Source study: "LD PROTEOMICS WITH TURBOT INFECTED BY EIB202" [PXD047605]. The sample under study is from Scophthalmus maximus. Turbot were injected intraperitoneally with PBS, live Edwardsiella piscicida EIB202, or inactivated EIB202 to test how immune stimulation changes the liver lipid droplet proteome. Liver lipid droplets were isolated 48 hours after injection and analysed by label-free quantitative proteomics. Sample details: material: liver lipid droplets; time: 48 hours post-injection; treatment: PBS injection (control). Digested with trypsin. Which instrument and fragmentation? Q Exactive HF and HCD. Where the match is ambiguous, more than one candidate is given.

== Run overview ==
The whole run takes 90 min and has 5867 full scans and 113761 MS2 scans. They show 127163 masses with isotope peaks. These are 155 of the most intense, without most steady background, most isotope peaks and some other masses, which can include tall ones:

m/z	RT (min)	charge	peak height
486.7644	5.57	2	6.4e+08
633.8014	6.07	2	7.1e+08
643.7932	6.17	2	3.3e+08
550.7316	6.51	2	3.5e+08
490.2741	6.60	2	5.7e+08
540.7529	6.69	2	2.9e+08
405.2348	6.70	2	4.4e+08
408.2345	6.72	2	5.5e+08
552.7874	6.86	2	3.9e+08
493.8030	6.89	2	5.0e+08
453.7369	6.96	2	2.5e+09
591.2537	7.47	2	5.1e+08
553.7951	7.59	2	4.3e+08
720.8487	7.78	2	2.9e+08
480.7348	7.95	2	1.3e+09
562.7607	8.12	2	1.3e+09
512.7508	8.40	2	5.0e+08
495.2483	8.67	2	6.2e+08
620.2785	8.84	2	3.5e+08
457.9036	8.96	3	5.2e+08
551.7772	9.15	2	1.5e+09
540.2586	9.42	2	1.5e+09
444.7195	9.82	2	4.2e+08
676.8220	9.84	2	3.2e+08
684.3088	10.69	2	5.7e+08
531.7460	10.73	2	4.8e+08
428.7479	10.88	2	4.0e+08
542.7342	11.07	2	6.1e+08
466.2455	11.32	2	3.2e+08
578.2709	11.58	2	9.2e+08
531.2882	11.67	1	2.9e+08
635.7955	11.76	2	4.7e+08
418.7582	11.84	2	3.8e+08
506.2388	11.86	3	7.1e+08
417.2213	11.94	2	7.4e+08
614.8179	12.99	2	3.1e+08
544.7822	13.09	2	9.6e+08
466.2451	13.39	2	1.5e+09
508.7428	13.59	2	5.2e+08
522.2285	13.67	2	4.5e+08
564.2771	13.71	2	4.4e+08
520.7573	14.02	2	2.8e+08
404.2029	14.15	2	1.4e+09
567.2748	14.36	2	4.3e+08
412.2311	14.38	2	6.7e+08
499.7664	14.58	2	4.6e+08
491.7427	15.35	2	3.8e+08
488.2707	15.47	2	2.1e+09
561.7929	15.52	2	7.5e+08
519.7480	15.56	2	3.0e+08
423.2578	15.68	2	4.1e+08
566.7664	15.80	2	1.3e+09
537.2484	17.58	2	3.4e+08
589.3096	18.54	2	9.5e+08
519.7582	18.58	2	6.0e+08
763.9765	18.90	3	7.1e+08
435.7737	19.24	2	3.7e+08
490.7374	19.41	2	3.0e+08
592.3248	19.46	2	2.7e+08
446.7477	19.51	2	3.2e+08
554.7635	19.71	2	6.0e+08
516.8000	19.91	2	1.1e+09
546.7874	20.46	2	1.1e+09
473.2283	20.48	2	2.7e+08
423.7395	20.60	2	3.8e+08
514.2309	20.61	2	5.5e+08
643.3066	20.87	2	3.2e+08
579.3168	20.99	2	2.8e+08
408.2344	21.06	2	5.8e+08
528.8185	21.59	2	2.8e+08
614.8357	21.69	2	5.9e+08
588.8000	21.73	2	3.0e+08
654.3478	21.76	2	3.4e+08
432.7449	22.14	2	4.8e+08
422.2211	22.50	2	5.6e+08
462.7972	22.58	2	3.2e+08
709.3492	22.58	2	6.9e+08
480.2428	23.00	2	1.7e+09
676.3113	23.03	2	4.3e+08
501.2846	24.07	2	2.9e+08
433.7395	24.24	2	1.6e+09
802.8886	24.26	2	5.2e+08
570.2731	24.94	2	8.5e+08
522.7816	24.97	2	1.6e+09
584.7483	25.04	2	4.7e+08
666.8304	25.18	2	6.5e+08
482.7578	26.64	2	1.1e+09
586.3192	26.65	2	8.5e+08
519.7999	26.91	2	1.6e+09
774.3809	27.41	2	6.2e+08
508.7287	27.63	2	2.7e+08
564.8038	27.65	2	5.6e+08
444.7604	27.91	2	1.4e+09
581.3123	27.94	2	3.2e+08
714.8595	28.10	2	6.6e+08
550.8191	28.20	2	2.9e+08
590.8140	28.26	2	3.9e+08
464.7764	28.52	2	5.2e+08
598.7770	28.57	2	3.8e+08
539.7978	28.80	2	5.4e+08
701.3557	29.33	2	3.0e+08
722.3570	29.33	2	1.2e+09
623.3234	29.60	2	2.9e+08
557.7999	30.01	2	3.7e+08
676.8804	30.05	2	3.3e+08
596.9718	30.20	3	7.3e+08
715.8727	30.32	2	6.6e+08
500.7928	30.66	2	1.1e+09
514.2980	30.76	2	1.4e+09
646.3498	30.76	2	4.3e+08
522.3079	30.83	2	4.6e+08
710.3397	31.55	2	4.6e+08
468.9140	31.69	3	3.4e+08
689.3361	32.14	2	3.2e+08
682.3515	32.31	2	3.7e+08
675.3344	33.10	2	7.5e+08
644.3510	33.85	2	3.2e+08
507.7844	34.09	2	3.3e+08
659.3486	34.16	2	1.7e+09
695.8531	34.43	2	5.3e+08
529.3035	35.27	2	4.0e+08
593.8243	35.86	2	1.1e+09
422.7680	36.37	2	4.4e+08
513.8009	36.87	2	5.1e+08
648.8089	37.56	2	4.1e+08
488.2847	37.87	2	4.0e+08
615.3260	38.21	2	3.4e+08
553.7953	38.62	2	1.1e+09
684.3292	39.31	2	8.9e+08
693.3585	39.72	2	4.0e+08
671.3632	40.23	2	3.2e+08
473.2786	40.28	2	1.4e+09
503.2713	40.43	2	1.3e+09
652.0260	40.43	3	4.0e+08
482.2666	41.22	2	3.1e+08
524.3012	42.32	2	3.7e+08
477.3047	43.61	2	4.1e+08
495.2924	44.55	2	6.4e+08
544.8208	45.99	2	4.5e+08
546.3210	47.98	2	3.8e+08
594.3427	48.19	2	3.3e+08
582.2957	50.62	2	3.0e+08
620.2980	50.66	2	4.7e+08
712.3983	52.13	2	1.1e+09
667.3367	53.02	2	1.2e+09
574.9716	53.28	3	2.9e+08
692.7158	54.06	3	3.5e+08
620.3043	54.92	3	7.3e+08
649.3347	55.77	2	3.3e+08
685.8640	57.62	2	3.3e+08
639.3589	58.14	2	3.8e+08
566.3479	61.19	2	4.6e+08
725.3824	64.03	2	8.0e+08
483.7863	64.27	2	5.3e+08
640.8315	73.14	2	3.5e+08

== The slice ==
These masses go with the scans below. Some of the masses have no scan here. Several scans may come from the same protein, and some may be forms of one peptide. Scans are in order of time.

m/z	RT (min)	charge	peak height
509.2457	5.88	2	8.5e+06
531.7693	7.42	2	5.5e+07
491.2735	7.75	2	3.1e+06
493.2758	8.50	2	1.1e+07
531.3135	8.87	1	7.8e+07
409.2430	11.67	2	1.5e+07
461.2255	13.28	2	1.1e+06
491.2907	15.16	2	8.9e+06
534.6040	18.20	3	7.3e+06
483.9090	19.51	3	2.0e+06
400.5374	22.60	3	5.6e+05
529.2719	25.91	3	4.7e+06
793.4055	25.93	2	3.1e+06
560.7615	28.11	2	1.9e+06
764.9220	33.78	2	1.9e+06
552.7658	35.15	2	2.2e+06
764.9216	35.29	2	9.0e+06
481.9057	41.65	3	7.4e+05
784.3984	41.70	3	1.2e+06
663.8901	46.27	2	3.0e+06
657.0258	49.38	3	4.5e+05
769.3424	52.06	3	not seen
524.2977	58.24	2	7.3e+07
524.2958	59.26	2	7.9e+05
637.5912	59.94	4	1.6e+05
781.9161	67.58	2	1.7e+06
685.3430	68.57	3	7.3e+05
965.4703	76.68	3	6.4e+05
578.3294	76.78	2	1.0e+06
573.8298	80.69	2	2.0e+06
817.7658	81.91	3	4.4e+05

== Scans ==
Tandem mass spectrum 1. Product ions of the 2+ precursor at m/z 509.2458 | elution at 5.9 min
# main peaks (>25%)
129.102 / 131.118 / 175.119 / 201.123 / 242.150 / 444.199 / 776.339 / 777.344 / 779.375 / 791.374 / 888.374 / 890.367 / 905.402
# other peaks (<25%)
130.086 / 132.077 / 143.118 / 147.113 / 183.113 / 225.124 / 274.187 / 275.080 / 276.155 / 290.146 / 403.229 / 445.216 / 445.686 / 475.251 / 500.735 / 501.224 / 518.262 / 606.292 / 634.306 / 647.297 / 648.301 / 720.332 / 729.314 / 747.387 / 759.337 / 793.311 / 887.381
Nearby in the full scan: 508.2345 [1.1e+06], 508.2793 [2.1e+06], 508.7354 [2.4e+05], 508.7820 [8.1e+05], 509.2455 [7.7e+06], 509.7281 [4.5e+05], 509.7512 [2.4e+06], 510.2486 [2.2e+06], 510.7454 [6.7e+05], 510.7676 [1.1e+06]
Suggested sequence: IQEEDEVR
Reliability: very high, 99%
Labelled peaks: y6 at 776.339; b2 at 242.150; y1 at 175.119; y4-17 at 501.224; b2-17 at 225.124; y7-17 at 887.381; y2 at 274.187; y5 at 647.297; y3 at 403.229; p-17^2 at 500.735; y4 at 518.262

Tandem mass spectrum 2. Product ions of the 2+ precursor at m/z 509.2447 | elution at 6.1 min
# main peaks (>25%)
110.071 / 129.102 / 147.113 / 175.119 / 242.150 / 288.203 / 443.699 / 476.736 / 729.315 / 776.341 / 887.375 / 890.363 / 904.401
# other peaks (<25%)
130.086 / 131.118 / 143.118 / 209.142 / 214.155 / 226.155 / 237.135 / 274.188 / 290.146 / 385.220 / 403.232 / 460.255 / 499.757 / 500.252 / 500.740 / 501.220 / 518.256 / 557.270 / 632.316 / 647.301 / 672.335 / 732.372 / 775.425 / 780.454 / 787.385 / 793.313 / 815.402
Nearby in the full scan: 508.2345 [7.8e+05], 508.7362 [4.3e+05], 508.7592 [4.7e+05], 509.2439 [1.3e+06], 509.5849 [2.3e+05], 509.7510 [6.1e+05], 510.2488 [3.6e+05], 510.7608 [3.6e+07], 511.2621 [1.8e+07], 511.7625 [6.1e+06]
Same precursor as scan 1 and at about the same time. Recurring here: scan 1's b2, y1, y2, y3, y4, y5 and y6.
Suggested sequence: IQEEDEVR
Reliability: very high, 99%
Labelled peaks: y6 at 776.341; y1 at 175.119; y7-17 at 887.375; b2 at 242.150; y7 at 904.401; y7-18^2 at 443.699; y5 at 647.301; y2 at 274.188; y4 at 518.256; y3 at 403.232; y3-18 at 385.220; a2 at 214.155

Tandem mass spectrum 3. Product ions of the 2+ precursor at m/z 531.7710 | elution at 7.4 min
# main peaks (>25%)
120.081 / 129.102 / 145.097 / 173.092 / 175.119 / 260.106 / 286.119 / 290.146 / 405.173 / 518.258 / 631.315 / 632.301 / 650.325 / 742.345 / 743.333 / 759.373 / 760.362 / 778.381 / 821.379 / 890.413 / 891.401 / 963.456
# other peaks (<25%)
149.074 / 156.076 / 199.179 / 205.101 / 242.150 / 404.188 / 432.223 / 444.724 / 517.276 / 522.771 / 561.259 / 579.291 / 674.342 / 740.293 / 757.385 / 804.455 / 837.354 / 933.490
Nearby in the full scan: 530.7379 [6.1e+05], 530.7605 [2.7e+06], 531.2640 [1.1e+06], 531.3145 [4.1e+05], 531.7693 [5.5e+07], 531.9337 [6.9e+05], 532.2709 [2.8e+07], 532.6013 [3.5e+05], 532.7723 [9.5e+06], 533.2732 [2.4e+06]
Suggested sequence: VGQQAFQER
Reliability: high, 95%
Labelled peaks: y4^2 at 290.146; y6-18 at 760.362; b6 at 631.315; b7 at 759.373; y1 at 175.119; int(FQE) at 405.173; Imm-F at 120.081; a2 at 129.102; y6 at 778.381; y5 at 650.325; b7-17 at 742.345; y8 at 963.456; y4 at 579.291; y7-18^2 at 444.724; y3 at 432.223; p-18^2 at 522.771

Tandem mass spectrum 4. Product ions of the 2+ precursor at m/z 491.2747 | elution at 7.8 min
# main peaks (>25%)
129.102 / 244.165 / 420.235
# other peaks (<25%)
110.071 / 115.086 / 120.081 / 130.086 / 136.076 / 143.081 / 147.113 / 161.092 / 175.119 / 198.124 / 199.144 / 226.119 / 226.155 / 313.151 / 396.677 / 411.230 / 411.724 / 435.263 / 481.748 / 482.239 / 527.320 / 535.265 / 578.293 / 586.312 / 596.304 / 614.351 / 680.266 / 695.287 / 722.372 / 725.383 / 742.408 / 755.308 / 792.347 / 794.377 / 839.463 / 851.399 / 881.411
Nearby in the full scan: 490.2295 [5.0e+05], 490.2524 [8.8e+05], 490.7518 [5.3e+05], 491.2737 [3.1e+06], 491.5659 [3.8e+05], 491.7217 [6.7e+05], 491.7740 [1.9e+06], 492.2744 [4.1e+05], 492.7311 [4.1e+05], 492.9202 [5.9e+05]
Suggested sequence: AAPQSPSVPK
Reliability: high, 90%
Labelled peaks: y8^2 at 420.235; y2 at 244.165; y1-18 at 129.102; y6 at 614.351; a2 at 115.086; int(PQ) at 226.119; y8 at 839.463; y7 at 742.408; b2 at 143.081; y8-17^2 at 411.724; int(PQSPSV) at 596.304; y1 at 147.113; int(PQS) at 313.151; y5 at 527.320; int(PQ-28) at 198.124; y2-18 at 226.155; y8-18^2 at 411.230; y1-17 at 130.086; y7-17 at 725.383

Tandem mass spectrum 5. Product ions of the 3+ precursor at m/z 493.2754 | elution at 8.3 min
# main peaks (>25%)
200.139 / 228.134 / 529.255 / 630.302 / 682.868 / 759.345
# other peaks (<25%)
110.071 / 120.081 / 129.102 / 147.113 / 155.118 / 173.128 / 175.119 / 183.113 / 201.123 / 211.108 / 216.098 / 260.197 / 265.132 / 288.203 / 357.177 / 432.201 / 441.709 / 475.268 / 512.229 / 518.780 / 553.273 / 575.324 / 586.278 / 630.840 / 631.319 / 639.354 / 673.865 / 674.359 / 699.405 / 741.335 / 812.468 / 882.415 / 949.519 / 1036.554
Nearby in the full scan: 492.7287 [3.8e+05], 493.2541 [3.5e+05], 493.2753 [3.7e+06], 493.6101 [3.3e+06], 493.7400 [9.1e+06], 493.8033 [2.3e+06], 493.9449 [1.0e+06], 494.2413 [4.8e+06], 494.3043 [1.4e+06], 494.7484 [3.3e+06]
Suggested sequence: LSQISHSTQVHLK
Reliability: very high, 99%
Labelled peaks: y12^2 at 682.868; y11-17^2 at 630.840; b2 at 201.123; y7 at 812.468; a2 at 173.128; Imm-H at 110.071; b2-18 at 183.113; y9 at 1036.554; y9^2 at 518.780; y10^2 at 575.324; y11^2 at 639.354; y1-18 at 129.102; y12-17^2 at 674.359; y1 at 147.113; y12-18^2 at 673.865; y2 at 260.197; y8 at 949.519; y8^2 at 475.268

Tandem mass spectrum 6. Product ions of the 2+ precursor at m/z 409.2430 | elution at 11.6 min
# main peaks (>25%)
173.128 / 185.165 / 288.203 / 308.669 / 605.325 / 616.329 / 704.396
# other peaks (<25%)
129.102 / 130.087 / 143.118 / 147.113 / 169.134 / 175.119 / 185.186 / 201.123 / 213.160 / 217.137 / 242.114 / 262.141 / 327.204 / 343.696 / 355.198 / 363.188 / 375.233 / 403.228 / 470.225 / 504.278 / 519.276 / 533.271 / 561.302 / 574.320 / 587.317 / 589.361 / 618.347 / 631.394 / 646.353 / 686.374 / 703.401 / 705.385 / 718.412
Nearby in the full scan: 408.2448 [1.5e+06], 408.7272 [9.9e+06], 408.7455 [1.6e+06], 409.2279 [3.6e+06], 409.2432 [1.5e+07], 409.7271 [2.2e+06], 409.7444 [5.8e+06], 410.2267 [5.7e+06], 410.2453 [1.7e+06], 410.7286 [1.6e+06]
Suggested sequence: IVTTDIR
Reliability: high, 85%
Other candidates: IVTTDLR (very low, 15%)
The I/L forms fit the peaks equally well.
Labelled peaks (best match): y5 at 605.325; int(VT-28) at 173.128; a2 at 185.165; y2 at 288.203; y6 at 704.396; b2 at 213.160; int(VT) at 201.123; y4 at 504.278; y1 at 175.119; y3 at 403.228; y6-18^2 at 343.696; y5-18 at 587.317

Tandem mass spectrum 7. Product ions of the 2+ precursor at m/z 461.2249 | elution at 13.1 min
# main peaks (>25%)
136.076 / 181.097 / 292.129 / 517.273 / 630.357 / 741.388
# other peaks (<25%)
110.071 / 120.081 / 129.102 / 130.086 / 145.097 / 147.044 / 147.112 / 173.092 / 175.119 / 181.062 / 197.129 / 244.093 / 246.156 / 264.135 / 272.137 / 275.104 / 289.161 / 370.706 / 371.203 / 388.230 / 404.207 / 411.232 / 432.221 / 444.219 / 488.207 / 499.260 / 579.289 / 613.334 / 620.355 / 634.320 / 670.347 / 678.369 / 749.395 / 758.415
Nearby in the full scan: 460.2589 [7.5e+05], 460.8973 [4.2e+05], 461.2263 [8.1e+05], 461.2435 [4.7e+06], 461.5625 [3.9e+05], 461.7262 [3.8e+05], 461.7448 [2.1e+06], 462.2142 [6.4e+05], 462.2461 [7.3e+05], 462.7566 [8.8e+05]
Suggested sequence: ENVFGEAR
Reliability: high, 85%
Other candidates: something else (very low, 15%)
Labelled peaks: y1 at 175.119; Imm-F at 120.081; y5 at 579.289; y4 at 432.221; y2 at 246.156; b2 at 244.093

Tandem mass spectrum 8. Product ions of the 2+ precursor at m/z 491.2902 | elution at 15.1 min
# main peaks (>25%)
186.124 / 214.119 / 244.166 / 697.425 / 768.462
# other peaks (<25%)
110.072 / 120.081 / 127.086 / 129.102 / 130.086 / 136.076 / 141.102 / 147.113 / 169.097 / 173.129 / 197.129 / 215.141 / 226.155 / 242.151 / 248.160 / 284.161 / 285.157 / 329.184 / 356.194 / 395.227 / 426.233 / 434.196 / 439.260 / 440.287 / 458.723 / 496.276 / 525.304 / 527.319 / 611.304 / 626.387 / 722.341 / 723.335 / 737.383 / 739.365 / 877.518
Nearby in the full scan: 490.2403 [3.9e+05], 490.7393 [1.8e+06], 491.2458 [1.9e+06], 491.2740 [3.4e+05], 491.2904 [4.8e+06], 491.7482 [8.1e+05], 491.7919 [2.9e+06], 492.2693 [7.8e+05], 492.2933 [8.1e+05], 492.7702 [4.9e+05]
Suggested sequence: NVAAVSPVPK
Reliability: very high, 99%
Labelled peaks: a2 at 186.124; y8 at 768.462; b2 at 214.119; y2 at 244.166; y7 at 697.425; int(PV) at 197.129; b3 at 285.157; y5 at 527.319; y4 at 440.287; y6 at 626.387; y1 at 147.113; y1-18 at 129.102; y1-17 at 130.086; b4 at 356.194; y2-18 at 226.155; int(VSP) at 284.161; int(AAVS) at 329.184; int(VAA) at 242.151
Likely interfering peptide: ELQDTFTK/2 at m/z 491.25, with y2 at 248.160; y3 at 395.227; y4 at 496.276; y5 at 611.304; y6 at 739.365

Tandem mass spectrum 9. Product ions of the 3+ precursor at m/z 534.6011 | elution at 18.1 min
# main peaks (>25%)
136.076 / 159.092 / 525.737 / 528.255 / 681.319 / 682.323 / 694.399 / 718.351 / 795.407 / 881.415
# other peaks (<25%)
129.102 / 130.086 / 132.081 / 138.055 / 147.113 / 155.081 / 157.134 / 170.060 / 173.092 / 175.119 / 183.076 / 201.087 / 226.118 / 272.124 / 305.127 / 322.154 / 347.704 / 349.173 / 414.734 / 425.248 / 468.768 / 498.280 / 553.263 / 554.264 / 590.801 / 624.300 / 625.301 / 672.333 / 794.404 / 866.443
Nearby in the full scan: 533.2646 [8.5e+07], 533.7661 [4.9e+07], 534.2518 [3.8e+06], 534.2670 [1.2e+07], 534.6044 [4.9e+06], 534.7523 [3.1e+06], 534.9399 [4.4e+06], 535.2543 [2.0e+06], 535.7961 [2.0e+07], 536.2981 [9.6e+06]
Suggested sequence: AM[+15.9949]TVSVDTSPVSVHR
Reliability: low, 55%
Other candidates: something else (low, 45%)
Labelled peaks: y6 at 694.399; y6^2 at 347.704; y4 at 498.280; b2-64 at 155.081; y1 at 175.119
Likely interfering peptide: EAALGAGFSDK/2 at m/z 533.26, with y1 at 147.113; b2 at 201.087; b3 at 272.124; y3 at 349.173; y5 at 553.263; y6 at 624.300; y7 at 681.319; y8 at 794.404

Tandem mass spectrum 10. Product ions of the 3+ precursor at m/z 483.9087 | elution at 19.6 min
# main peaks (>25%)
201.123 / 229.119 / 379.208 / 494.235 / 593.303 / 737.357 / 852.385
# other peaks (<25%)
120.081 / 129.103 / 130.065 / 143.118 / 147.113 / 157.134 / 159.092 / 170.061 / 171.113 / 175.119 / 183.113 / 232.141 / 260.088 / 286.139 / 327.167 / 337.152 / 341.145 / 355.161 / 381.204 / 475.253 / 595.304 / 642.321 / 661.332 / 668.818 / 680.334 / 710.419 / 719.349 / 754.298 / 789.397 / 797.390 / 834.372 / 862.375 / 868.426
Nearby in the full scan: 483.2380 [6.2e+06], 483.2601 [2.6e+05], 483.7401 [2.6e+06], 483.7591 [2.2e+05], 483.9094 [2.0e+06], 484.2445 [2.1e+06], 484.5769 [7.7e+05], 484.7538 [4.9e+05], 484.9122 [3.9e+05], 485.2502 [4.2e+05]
Suggested sequence: INREEFWEQAK
Reliability: very high, 99%
Labelled peaks: y2-17 at 201.123; y10^2 at 668.818; Imm-F at 120.081; y1 at 147.113; Imm-W at 159.092; y5 at 661.332; y1-18 at 129.103; b5 at 642.321; y4 at 475.253; b6 at 789.397
Likely interfering peptide: LDGSVDFGR/2 at m/z 483.24, with y1 at 175.119; b2 at 229.119; y2 at 232.141; b3 at 286.139; y3 at 379.208; y4 at 494.235; y5 at 593.303; y6 at 680.334; y7 at 737.357; y8 at 852.385

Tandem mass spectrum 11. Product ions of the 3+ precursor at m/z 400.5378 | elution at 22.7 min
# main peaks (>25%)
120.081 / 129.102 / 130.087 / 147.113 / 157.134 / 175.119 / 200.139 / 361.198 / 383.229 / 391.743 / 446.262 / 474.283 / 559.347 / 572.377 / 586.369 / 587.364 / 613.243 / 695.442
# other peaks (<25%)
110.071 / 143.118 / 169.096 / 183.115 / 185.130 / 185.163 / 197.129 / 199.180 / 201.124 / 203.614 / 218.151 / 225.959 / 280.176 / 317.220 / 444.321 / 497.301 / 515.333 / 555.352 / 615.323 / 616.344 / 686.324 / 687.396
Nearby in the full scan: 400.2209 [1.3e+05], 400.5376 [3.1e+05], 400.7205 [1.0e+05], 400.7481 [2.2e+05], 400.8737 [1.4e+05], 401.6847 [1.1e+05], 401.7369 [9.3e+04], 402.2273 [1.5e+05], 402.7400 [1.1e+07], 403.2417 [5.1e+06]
Suggested sequence: VHNM[+15.9949]DLLWR
Reliability: very high, 99%
Labelled peaks: y3 at 474.283; y2 at 361.198; y1 at 175.119; b5 at 613.243; y4 at 587.364; Imm-H at 110.071

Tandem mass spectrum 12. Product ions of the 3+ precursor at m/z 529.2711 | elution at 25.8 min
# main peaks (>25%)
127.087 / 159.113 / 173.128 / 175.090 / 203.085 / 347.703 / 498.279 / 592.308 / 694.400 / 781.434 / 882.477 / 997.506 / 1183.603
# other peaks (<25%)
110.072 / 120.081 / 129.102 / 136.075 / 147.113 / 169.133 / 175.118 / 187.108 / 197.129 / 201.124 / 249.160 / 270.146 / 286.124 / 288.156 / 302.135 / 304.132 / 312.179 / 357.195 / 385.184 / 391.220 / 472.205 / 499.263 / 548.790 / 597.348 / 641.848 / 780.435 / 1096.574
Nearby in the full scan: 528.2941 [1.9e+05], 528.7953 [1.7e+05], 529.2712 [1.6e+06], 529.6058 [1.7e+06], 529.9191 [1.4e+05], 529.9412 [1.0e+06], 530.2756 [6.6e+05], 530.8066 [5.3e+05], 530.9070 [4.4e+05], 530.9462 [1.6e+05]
Suggested sequence: AMTVSVDTSPVSVHR
Reliability: very high, 99%
Labelled peaks: y6 at 694.400; a2 at 175.090; int(TV-28) at 173.128; y4 at 498.279; y9 at 997.506; y6^2 at 347.703; y7 at 781.434; b2 at 203.085; int(VS-28) at 159.113; y8 at 882.477; y11 at 1183.603; y11^2 at 592.308; int(TV) at 201.124; int(VS) at 187.108; b3-18 at 286.124; y1 at 175.118; y9^2 at 499.263; y5 at 597.348; y2 at 312.179; b3 at 304.132; int(SVD) at 302.135; int(PV-28) at 169.133; Imm-H at 110.072; int(TVS) at 288.156; int(PV) at 197.129; y7^2 at 391.220; y10^2 at 548.790; int(TVS-18) at 270.146; y12^2 at 641.848; y10 at 1096.574

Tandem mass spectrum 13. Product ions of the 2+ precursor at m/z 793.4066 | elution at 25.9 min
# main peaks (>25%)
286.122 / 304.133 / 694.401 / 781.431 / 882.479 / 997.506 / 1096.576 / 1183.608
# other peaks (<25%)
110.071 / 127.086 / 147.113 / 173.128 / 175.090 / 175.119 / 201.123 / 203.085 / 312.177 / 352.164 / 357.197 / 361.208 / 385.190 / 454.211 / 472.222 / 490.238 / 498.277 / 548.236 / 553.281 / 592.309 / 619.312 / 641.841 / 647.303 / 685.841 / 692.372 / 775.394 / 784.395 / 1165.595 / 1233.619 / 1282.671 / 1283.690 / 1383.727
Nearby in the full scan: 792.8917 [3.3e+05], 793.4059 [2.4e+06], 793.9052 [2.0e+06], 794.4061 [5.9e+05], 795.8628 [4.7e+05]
Same neutral mass as scan 12, in a different charge state and at about the same time. Shared peaks include scan 12's y6, y7, y8, y9, y10, y11, y11^2 and y12^2.
Suggested sequence: AMTVSVDTSPVSVHR
Reliability: very high, 99%
Labelled peaks: y11 at 1183.608; y9 at 997.506; y6 at 694.401; y8 at 882.479; y10 at 1096.576; b3 at 304.133; b3-18 at 286.122; y7 at 781.431; b4-18 at 385.190; b2 at 203.085; p-18^2 at 784.395; y1 at 175.119; a2 at 175.090; b5-18 at 472.222; int(TV-28) at 173.128; y12 at 1282.671; y11^2 at 592.309; y13 at 1383.727; y2 at 312.177; Imm-H at 110.071; y4 at 498.277; y13^2 at 692.372; b5 at 490.238; int(TV) at 201.123; y12^2 at 641.841; y11-18 at 1165.595

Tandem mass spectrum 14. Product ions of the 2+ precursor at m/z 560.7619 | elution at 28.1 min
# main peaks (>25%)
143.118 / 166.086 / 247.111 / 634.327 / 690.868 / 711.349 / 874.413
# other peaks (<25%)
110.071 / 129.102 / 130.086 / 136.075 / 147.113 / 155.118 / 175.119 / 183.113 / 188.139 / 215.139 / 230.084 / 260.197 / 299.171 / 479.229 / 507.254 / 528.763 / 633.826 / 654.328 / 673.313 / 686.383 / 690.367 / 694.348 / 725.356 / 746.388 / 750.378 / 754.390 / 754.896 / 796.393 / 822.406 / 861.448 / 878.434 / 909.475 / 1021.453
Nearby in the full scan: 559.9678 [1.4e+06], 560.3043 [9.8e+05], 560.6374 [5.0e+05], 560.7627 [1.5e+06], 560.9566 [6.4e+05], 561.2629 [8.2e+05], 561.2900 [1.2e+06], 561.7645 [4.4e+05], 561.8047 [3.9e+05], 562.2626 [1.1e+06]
Suggested sequence: VM[+15.9949]YGFC[+57.0215]SLK
Reliability: very high, 99%
Labelled peaks: y7 at 874.413; b2 at 247.111; y6 at 711.349; y1 at 147.113; p-64^2 at 528.763; y1-18 at 129.102; b2-64 at 183.113; y8 at 1021.453; Imm-Y at 136.075; y1-17 at 130.086; y4 at 507.254; y2 at 260.197; y5 at 654.328

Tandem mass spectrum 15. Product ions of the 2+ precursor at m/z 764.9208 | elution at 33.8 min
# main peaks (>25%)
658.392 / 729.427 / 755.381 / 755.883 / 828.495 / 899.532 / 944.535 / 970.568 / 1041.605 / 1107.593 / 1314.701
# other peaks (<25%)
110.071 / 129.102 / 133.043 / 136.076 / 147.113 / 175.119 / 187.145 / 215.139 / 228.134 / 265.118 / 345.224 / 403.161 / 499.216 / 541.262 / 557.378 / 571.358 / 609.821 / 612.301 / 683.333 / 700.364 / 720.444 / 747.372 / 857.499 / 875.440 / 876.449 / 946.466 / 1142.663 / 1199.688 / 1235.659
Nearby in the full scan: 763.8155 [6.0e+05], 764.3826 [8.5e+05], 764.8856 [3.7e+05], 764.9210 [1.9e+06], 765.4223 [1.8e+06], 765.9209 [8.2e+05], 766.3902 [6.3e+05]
Suggested sequence: LTN[+0.9840]GTAAAVASPVLSR
Reliability: very high, 99%
Labelled peaks: y9 at 899.532; y7 at 729.427; y10 at 970.568; y8 at 828.495; y11 at 1041.605; y6 at 658.392; y14 at 1314.701; y5 at 571.358; y1 at 175.119; b2 at 215.139; b6-18 at 541.262; b8-18 at 683.333; a2 at 187.145; y12 at 1142.663; b7-18 at 612.301; y13 at 1199.688

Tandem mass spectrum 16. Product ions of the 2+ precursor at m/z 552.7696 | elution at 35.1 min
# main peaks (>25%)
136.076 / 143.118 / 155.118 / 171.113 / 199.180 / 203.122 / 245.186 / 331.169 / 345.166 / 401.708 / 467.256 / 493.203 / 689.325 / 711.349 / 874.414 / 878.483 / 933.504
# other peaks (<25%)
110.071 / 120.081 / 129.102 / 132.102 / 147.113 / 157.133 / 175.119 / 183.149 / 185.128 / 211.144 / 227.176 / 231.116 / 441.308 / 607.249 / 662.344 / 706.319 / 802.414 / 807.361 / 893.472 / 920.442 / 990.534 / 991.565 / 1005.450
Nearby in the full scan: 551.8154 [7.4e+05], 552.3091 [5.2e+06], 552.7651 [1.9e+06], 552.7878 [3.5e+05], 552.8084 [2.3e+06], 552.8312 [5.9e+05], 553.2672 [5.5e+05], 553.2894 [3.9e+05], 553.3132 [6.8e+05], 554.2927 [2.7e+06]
Against scan 14, the neutral mass is about 15.98 Da lighter. Shared peaks include that scan's y1, y6 and y7. Shifted by that mass: that scan's y8 to 1005.450.
Suggested sequence: VMYGFC[+57.0215]SLK
Reliability: high, 90%
Labelled peaks: y7 at 874.414; a2 at 203.122; y6 at 711.349; Imm-Y at 136.076; y8 at 1005.450; b2 at 231.116; Imm-F at 120.081; y1 at 147.113; y1-18 at 129.102

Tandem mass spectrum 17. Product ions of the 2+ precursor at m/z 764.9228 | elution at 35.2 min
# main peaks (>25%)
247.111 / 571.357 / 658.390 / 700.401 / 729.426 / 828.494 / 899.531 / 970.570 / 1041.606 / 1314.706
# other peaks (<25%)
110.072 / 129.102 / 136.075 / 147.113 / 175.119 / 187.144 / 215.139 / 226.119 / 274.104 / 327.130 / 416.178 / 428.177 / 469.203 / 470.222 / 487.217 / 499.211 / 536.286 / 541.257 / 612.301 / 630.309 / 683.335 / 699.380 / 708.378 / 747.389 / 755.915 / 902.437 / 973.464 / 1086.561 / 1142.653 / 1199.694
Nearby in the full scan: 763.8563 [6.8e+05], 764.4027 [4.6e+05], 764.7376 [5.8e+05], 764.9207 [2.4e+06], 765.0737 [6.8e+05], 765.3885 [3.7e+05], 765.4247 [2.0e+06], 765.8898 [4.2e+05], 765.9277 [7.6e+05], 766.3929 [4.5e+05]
Same precursor as scan 15. Recurring here: scan 15's y6, y7, y8, y9, y10, y11, y12 and y14.
Suggested sequence: LTN[+0.9840]GTAAAVASPVLSR
Reliability: very high, 99%
Labelled peaks: y9 at 899.531; y7 at 729.426; y10 at 970.570; y8 at 828.494; y11 at 1041.606; y6 at 658.390; y14 at 1314.706; y5 at 571.357; y15^2 at 708.378; y12 at 1142.653; p-18^2 at 755.915; b2 at 215.139; a2 at 187.144; y1 at 175.119; b7-18 at 612.301; b6-18 at 541.257; b8-18 at 683.335; b7 at 630.309; int(TN[+0.9840]G) at 274.104; y15-18^2 at 699.380; b5-18 at 470.222

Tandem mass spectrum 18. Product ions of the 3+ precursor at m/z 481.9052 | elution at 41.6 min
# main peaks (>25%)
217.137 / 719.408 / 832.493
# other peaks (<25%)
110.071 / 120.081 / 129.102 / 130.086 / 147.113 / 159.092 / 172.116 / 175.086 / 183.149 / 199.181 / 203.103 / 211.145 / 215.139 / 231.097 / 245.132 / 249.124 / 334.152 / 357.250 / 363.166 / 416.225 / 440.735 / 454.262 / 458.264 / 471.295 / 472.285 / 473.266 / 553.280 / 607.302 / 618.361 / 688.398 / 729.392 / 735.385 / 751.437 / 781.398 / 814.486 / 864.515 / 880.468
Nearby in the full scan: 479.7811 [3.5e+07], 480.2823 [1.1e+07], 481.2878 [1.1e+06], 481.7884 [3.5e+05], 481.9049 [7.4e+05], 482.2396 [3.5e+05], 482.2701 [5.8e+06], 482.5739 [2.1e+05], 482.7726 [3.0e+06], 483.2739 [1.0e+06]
Suggested sequence: TEFWVDLHPSGR
Reliability: high, 90%
Labelled peaks: Imm-F at 120.081; y4 at 416.225; a2 at 203.103; b2 at 231.097; y8 at 880.468; y8^2 at 440.735; y7 at 781.398; y5 at 553.280; Imm-W at 159.092; Imm-H at 110.071; y10^2 at 607.302
Likely interfering peptide: MLTFNPIK/2 at m/z 482.27, with y1 at 147.113; b2 at 245.132; y3 at 357.250; y4 at 471.295; y5 at 618.361; y6 at 719.408; y7 at 832.493

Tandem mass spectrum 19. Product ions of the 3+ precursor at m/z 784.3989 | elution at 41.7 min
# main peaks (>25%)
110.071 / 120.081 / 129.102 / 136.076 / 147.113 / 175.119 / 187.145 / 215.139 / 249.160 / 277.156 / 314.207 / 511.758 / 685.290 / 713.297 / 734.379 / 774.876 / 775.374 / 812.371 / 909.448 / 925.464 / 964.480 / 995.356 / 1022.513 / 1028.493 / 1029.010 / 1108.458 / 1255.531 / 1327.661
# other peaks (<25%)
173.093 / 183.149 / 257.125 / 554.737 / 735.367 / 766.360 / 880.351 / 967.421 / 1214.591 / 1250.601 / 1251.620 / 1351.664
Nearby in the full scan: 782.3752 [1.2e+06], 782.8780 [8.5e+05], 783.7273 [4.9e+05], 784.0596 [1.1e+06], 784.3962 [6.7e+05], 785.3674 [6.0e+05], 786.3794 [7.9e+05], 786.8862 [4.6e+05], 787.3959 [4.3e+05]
Suggested sequence: LYQQISQHTDLPLVC[+57.0215]SQYR picked at isotope +2
Reliability: very high, 99%
Labelled peaks: y8 at 1022.513; Imm-Y at 136.076; a2 at 249.160; y5 at 713.297; y6 at 812.371; y8^2 at 511.758; Imm-H at 110.071; y17-17^2 at 1028.493; y1 at 175.119; b2 at 277.156; b11 at 1327.661; y7 at 925.464; y16-17^2 at 964.480; b10 at 1214.591; y10 at 1250.601; int(QQ) at 257.125; y11 at 1351.664

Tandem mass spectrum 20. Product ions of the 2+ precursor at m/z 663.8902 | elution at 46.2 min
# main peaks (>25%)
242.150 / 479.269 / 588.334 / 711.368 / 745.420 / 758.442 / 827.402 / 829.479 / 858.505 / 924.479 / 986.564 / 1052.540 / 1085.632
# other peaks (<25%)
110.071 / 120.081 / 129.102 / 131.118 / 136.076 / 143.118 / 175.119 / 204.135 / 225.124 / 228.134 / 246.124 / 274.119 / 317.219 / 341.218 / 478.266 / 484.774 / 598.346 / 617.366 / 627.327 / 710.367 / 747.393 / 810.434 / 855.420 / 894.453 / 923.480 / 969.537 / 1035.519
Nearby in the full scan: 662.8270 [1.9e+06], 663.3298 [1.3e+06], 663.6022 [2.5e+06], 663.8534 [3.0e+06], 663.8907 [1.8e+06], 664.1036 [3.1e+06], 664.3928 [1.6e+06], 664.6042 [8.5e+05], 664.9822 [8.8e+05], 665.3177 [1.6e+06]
Suggested sequence: IQVQIQDTLIR
Reliability: very high, 99%
Labelled peaks: y9 at 1085.632; b2 at 242.150; y8 at 986.564; y7 at 858.505; y6 at 745.420; y1 at 175.119; b3 at 341.218; b2-17 at 225.124; y10-18^2 at 598.346; y5 at 617.366; int(QV) at 228.134; y8-17 at 969.537

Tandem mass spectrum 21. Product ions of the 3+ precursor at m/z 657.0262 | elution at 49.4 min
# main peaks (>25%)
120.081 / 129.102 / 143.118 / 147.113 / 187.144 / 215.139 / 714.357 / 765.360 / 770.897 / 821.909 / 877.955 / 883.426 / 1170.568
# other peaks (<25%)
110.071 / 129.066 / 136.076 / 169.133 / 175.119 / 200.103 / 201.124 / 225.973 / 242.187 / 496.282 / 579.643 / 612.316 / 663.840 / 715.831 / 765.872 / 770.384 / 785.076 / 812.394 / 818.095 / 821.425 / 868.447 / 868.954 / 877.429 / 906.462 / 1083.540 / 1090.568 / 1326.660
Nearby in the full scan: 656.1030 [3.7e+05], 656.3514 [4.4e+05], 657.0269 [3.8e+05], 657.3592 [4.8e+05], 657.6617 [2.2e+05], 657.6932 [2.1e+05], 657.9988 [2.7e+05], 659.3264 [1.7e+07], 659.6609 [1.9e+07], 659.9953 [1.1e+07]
Suggested sequence: TLLTLTGVSTVAEAEAHQK
Reliability: very high, 99%
Labelled peaks: a2 at 187.144; b2 at 215.139; y8 at 883.426; y14^2 at 714.357; y11 at 1170.568; y17^2 at 877.955; y1-18 at 129.102; y15^2 at 770.897; y1 at 147.113; y7 at 812.394; y13^2 at 663.840; Imm-H at 110.071; y17-18^2 at 868.954; y16^2 at 821.425; y10 at 1083.540; int(TV) at 201.124; y5 at 612.316; y13 at 1326.660

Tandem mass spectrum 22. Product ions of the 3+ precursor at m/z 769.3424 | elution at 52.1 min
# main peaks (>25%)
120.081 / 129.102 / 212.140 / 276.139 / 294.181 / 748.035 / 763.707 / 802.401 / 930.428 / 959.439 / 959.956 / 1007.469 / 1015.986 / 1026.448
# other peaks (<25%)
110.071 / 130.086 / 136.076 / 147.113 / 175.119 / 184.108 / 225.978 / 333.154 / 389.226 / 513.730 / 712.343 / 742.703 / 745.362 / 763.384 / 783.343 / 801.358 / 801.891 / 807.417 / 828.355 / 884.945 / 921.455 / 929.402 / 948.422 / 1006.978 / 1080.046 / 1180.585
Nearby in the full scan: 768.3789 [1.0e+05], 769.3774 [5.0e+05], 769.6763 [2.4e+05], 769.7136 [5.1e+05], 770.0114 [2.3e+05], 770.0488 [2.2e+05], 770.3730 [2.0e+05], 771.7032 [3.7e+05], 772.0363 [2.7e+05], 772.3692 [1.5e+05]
Suggested sequence: NHEFTATFFGQPTFC[+57.0215]SVC[+57.0215]R
Reliability: high, 90%
Labelled peaks: Imm-F at 120.081; y8 at 1026.448; b8-18 at 930.428; y8^2 at 513.730; Imm-H at 110.071; b7-18 at 783.343; b8 at 948.422; y6 at 828.355; y1 at 175.119; b7 at 801.358; int(FGQ) at 333.154; y7 at 929.402

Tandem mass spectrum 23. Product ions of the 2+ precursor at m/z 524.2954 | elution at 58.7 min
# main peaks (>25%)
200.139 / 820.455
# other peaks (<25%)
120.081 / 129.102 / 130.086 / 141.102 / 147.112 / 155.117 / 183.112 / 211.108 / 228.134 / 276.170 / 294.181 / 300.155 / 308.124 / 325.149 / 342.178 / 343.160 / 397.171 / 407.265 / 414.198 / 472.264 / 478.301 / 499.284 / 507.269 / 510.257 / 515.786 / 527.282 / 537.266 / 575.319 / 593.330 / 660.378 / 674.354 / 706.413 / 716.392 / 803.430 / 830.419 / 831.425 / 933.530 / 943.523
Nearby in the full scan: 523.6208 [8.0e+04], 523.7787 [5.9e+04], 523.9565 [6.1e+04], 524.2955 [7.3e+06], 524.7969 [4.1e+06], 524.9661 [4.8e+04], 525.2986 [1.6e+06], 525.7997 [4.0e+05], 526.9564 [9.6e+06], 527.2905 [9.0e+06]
Suggested sequence: NINIDALFK
Reliability: very high, 99%
Labelled peaks: a2 at 200.139; y7 at 820.455; b2 at 228.134; int(NIDA) at 414.198; y5 at 593.330; y6 at 706.413; y2 at 294.181; y4 at 478.301; y7-17 at 803.430; y1 at 147.112; y3 at 407.265; b3 at 342.178; int(IDA) at 300.155; int(NID) at 343.160; y1-18 at 129.102; Imm-F at 120.081; y1-17 at 130.086; b2-17 at 211.108; y5-18 at 575.319; b3-17 at 325.149; p-17^2 at 515.786; y2-18 at 276.170

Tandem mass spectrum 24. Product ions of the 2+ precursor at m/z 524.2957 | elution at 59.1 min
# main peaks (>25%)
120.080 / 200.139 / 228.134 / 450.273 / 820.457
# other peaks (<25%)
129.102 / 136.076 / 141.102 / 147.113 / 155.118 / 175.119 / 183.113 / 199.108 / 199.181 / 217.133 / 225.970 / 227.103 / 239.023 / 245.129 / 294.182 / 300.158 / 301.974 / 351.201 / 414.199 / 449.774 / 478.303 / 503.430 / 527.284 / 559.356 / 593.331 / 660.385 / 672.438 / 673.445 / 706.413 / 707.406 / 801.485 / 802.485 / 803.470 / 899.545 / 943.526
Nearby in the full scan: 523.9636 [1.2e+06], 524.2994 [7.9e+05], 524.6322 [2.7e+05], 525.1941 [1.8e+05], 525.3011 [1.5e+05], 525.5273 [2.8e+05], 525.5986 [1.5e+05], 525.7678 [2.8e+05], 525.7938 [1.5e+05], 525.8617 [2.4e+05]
Same precursor as scan 23 and at about the same time. Recurring here: that scan's b2, y1, y2, y4, y5, y6 and y7.
Suggested sequence: NINIDALFK
Reliability: very high, 99%
Labelled peaks: a2 at 200.139; y7 at 820.457; Imm-F at 120.080; b2 at 228.134; y5 at 593.331; y6 at 706.413; int(NIDA) at 414.199; y2 at 294.182; y1-18 at 129.102; y4 at 478.303; y1 at 147.113; int(IDA) at 300.158

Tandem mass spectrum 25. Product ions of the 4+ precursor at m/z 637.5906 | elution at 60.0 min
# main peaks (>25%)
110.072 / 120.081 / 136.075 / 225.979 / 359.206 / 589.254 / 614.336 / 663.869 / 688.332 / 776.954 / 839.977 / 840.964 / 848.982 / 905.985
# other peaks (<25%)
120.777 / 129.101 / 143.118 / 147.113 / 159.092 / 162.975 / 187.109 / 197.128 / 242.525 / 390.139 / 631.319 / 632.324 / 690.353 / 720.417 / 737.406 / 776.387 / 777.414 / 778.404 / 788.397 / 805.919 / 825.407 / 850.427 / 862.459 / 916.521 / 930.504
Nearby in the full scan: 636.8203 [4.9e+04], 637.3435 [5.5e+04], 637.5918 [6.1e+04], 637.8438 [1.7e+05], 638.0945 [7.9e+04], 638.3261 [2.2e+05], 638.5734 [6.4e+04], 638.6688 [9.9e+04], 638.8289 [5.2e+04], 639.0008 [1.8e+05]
Suggested sequence: KPLHLVEC[+57.0215]IHVLLSGYVDDPSR
Reliability: high, 90%
Labelled peaks: Imm-Y at 136.075; y5 at 589.254; y3 at 359.206; b13^2 at 776.954; b15^2 at 848.982; b15-18^2 at 839.977; y6 at 688.332; b11^2 at 663.869; Imm-H at 110.072; b10^2 at 614.336; b12^2 at 720.417; y14-17^2 at 777.414; b16^2 at 930.504

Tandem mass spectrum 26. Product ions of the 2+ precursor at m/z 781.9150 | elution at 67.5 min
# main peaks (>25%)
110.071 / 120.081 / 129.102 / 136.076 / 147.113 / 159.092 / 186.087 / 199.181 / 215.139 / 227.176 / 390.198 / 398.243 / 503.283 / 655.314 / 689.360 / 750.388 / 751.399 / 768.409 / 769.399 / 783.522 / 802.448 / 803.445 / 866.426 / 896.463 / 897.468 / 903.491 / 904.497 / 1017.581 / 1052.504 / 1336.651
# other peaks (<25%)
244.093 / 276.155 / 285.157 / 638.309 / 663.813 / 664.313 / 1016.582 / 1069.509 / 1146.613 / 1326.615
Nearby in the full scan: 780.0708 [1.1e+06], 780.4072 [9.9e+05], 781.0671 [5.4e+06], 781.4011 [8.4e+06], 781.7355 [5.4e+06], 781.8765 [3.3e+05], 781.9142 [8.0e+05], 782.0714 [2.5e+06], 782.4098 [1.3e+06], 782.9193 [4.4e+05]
Suggested sequence: ILGNIWDGSLAFEK
Reliability: very high, 99%
Labelled peaks: y9 at 1052.504; y7 at 751.399; a2 at 199.181; y12 at 1336.651; Imm-W at 159.092; Imm-F at 120.081; y8 at 866.426; b2 at 227.176; y1 at 147.113; y1-18 at 129.102; b4 at 398.243; y2 at 276.155; int(LGN) at 285.157
Likely interfering peptide: ELQHFLQDGQELTLWINEK/3 at m/z 781.07, with y3 at 390.198; y4 at 503.283; y5 at 689.360; b6 at 768.409; y6 at 802.448; b7 at 896.463; y7 at 903.491; y8 at 1016.582

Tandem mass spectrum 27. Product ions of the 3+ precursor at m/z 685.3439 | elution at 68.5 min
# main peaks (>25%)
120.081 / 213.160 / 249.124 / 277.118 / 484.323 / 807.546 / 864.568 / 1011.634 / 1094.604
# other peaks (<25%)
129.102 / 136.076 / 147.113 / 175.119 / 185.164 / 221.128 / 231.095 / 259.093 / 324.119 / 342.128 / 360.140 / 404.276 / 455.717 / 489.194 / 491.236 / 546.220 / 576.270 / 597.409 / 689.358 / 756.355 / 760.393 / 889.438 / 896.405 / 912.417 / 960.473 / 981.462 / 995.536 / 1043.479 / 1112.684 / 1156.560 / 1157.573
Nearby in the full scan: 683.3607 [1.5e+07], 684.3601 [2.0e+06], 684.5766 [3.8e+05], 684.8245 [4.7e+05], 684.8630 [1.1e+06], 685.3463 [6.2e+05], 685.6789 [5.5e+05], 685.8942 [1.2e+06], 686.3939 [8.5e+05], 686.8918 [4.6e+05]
Suggested sequence: PSSAGPSSPAAALAEALENSAR
Reliability: high, 90%
Labelled peaks: y9 at 960.473; b12 at 981.462; y8 at 889.438; y6 at 689.358; y7 at 760.393; y1 at 175.119; y5 at 576.270
Likely interfering peptide: EETFGPLLPVIR/2 at m/z 685.89, with b2 at 259.093; b3 at 360.140; y4 at 484.323; y5 at 597.409; y7 at 807.546; y8 at 864.568; y9 at 1011.634; y10 at 1112.684

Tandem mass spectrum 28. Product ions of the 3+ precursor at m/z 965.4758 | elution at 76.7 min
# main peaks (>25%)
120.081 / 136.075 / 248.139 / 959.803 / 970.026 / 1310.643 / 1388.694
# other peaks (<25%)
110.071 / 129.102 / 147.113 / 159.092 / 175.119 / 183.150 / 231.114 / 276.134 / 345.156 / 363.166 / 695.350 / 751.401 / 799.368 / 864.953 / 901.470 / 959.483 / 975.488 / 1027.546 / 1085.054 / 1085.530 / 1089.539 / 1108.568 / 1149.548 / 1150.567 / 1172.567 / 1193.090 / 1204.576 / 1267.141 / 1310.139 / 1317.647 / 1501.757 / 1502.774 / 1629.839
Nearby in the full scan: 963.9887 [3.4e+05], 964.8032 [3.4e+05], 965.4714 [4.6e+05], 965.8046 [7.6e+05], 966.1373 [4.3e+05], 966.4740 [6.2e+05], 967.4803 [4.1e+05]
Suggested sequence: QFSFSEDDPIVQIAIDNSHNTLFTR
Reliability: very high, 99%
Labelled peaks: Imm-F at 120.081; p-17^3 at 959.803; y17^2 at 970.026; b23^2 13C at 1310.643; y12 at 1388.694; a2 at 248.139; y21^2 at 1193.090; y1 at 175.119; y10 at 1204.576; y11 at 1317.647; Imm-H at 110.071; y19^2 at 1085.054; b2 at 276.134; p-18^3 at 959.483; y14 at 1629.839; y18^2 at 1027.546; y15^2 at 864.953; y6 at 751.401; b3 at 363.166; b23^2 at 1310.139; b3-18 at 345.156; y9 at 1089.539; y13 at 1501.757; y8 at 975.488

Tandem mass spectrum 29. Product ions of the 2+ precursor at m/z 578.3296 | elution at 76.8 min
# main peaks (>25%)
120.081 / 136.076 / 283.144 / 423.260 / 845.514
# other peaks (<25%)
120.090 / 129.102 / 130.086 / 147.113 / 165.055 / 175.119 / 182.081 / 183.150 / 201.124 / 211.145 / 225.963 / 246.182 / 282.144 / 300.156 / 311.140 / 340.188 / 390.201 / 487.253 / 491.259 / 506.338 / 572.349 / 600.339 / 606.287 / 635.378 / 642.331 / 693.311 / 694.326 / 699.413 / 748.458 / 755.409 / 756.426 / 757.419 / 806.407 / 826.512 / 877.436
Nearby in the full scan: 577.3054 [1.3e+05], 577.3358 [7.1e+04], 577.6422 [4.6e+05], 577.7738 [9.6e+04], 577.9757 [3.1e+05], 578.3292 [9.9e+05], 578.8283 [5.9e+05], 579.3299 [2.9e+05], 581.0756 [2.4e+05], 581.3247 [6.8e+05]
Suggested sequence: YFPLEFLVK
Reliability: high, 90%
Labelled peaks: y7 at 845.514; a2 at 283.144; Imm-Y at 136.076; y7^2 at 423.260; Imm-F at 120.081; int(PLEFL) at 600.339; y5 at 635.378; int(FPLE) at 487.253; y6 at 748.458; y1 at 147.113; int(PL-28) at 183.150; y1-18 at 129.102; int(PLEFLV) at 699.413; int(PLE) at 340.188; int(PL) at 211.145; b2 at 311.140; y1-17 at 130.086; y2 at 246.182; y4 at 506.338; int(LEF) at 390.201
Likely interfering peptide: M[+15.9949]NPLGLIVALSDSGTAR/3 at m/z 577.64, with y1 at 175.119; y5 at 491.259; y6 at 606.287; b6 at 642.331; b7 at 755.409; y8 at 806.407; y9 at 877.436

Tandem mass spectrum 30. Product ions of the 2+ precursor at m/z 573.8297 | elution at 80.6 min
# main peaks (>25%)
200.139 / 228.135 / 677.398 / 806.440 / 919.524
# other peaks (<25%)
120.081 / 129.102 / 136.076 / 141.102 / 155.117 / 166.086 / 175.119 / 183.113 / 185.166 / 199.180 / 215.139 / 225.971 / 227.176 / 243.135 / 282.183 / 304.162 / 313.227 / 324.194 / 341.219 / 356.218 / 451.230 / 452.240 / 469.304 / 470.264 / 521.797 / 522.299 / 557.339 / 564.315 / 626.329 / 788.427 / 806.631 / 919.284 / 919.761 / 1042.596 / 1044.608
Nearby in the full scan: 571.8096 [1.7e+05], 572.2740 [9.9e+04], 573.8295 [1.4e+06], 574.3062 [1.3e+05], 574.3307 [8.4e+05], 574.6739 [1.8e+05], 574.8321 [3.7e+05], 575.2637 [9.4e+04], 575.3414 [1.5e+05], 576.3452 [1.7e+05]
Suggested sequence: NLLELLFER
Reliability: very high, 99%
Labelled peaks: a2 at 200.139; y7 at 919.524; y6 at 806.440; b2 at 228.135; y5 at 677.398; y4 at 564.315; b3 at 341.219; y3 at 451.230; y1 at 175.119; Imm-F at 120.081; int(LL-28) at 199.180; int(LE) at 243.135; y6-18 at 788.427; b4 at 470.264; int(LLE) at 356.218; y2 at 304.162; b3-17 at 324.194; int(LE-28) at 215.139; a3 at 313.227; int(LL) at 227.176; int(LLEL) at 469.304

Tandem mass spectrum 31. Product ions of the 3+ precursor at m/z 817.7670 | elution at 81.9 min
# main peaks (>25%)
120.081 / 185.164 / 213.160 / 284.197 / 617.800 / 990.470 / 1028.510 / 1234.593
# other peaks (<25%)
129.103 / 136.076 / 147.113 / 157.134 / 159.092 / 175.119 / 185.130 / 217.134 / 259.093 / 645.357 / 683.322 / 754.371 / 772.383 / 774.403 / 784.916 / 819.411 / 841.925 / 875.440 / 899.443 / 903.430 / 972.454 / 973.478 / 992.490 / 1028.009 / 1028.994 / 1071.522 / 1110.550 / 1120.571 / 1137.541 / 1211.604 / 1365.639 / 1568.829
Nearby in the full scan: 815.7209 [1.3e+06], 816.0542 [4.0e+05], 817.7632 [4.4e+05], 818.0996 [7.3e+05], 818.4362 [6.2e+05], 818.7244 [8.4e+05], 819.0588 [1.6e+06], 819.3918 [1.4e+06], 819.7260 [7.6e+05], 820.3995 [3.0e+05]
Suggested sequence: VLALAWDNPFLTHLYSTFQSK
Reliability: high, 90%
Labelled peaks: b2 at 213.160; b3 at 284.197; Imm-F at 120.081; a2 at 185.164; y17^2 13C at 1028.510; y16^2 at 992.490; y17^2 at 1028.009; y15^2 at 899.443; y13^2 at 784.916; y14^2 at 841.925; Imm-W at 159.092; Imm-Y at 136.076; y10 at 1211.604; y9 at 1110.550; y13 at 1568.829; y1-18 at 129.103; y1 at 147.113
Likely interfering peptide: EEIFGPVMSVMPFDTEEEVLR/3 at m/z 818.72, with y1 at 175.119; b2 at 259.093; y5 at 645.357; b7 at 772.383; y6 at 774.403; b8 at 903.430; y8 at 990.470; y9 at 1137.541; y10 at 1234.593; y11 at 1365.639

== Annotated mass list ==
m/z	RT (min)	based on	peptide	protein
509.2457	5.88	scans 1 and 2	IQEEDEVR	Drebrin (A0A2U9B777)
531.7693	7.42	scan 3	VGQQAFQER	Nuclear pore complex protein Nup155 (A0A2U9CGZ9)
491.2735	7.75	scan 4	AAPQSPSVPK	Nuclear pore complex protein Nup155 (A0A2U9CGZ9)
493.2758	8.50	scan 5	LSQISHSTQVHLK	tegt
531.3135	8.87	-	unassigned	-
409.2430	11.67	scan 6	IVTTDIR	Drebrin (A0A2U9B777)
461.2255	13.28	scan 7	ENVFGEAR	Putative FYVE RhoGEF and PH domain-containing protein 5-like (A0A2U9BHF1)
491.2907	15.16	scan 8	NVAAVSPVPK	Drebrin (A0A2U9B777)
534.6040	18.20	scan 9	AM[+15.9949]TVSVDTSPVSVHR (uncertain)	Drebrin (A0A2U9B777), if the peptide is right
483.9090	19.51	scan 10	INREEFWEQAK	Drebrin (A0A2U9B777)
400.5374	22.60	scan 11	VHNM[+15.9949]DLLWR	Nuclear pore complex protein Nup155 (A0A2U9CGZ9)
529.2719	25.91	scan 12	AMTVSVDTSPVSVHR	Drebrin (A0A2U9B777)
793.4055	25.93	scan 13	AMTVSVDTSPVSVHR	Drebrin (A0A2U9B777)
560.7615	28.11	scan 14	VM[+15.9949]YGFC[+57.0215]SLK	Drebrin (A0A2U9B777)
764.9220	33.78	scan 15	LTN[+0.9840]GTAAAVASPVLSR	Drebrin (A0A2U9B777)
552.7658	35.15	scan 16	VMYGFC[+57.0215]SLK	Drebrin (A0A2U9B777)
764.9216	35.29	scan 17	LTN[+0.9840]GTAAAVASPVLSR	Drebrin (A0A2U9B777)
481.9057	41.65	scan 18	TEFWVDLHPSGR	Putative FYVE RhoGEF and PH domain-containing protein 5-like (A0A2U9BHF1)
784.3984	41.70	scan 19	LYQQISQHTDLPLVC[+57.0215]SQYR picked at isotope +2	Nuclear pore complex protein Nup155 (A0A2U9CGZ9)
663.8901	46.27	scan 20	IQVQIQDTLIR	Nuclear pore complex protein Nup155 (A0A2U9CGZ9)
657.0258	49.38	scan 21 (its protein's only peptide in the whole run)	TLLTLTGVSTVAEAEAHQK	PGP (rests on one peptide)
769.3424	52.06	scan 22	NHEFTATFFGQPTFC[+57.0215]SVC[+57.0215]R	Putative FYVE RhoGEF and PH domain-containing protein 5-like (A0A2U9BHF1)
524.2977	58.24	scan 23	NINIDALFK	tegt
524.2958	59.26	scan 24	NINIDALFK	tegt
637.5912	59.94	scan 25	KPLHLVEC[+57.0215]IHVLLSGYVDDPSR	Nuclear pore complex protein Nup155 (A0A2U9CGZ9)
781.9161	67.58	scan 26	ILGNIWDGSLAFEK	Nuclear pore complex protein Nup155 (A0A2U9CGZ9)
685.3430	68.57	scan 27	PSSAGPSSPAAALAEALENSAR	Nuclear pore complex protein Nup155 (A0A2U9CGZ9)
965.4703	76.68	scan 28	QFSFSEDDPIVQIAIDNSHNTLFTR	Nuclear pore complex protein Nup155 (A0A2U9CGZ9)
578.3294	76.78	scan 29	YFPLEFLVK	Nuclear pore complex protein Nup155 (A0A2U9CGZ9)
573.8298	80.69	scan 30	NLLELLFER	Putative FYVE RhoGEF and PH domain-containing protein 5-like (A0A2U9BHF1)
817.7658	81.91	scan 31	VLALAWDNPFLTHLYSTFQSK	Putative FYVE RhoGEF and PH domain-containing protein 5-like (A0A2U9BHF1)

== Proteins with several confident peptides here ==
- Scans 1, 2, 6, 8, 10, 12, 13, 14, 15, 16 and 17: 7 peptides of Drebrin (SMAX5B_012231, A0A2U9B777). These scans cover residues 63-71, 133-148, 175-185, 239-246, 297-311 and 412-428 of its 651 residues. Scan 9 may belong here too.
- Scans 3, 4, 11, 19, 20, 25, 26, 27, 28 and 29: 10 peptides of Nuclear pore complex protein Nup155 (F2P81_016034, A0A2U9CGZ9). These scans cover residues 2-23, 262-286, 646-659, 879-897, 936-944, 964-973, 1051-1059, 1129-1139, 1237-1245 and 1295-1316 of its 1367 residues.
- Scans 5, 23 and 24: 2 peptides of Transmembrane BAX inhibitor motif-containing protein 6 (tegt, A0A8D3B8I5). These scans cover residues 7-28 of its 245 residues.
- Scans 7, 18, 22, 30 and 31: 5 peptides of Putative FYVE RhoGEF and PH domain-containing protein 5-like (SMAX5B_014389, A0A2U9BHF1). These scans cover residues 1639-1650, 1700-1718, 1947-1967, 2044-2051 and 2124-2132 of its 2223 residues.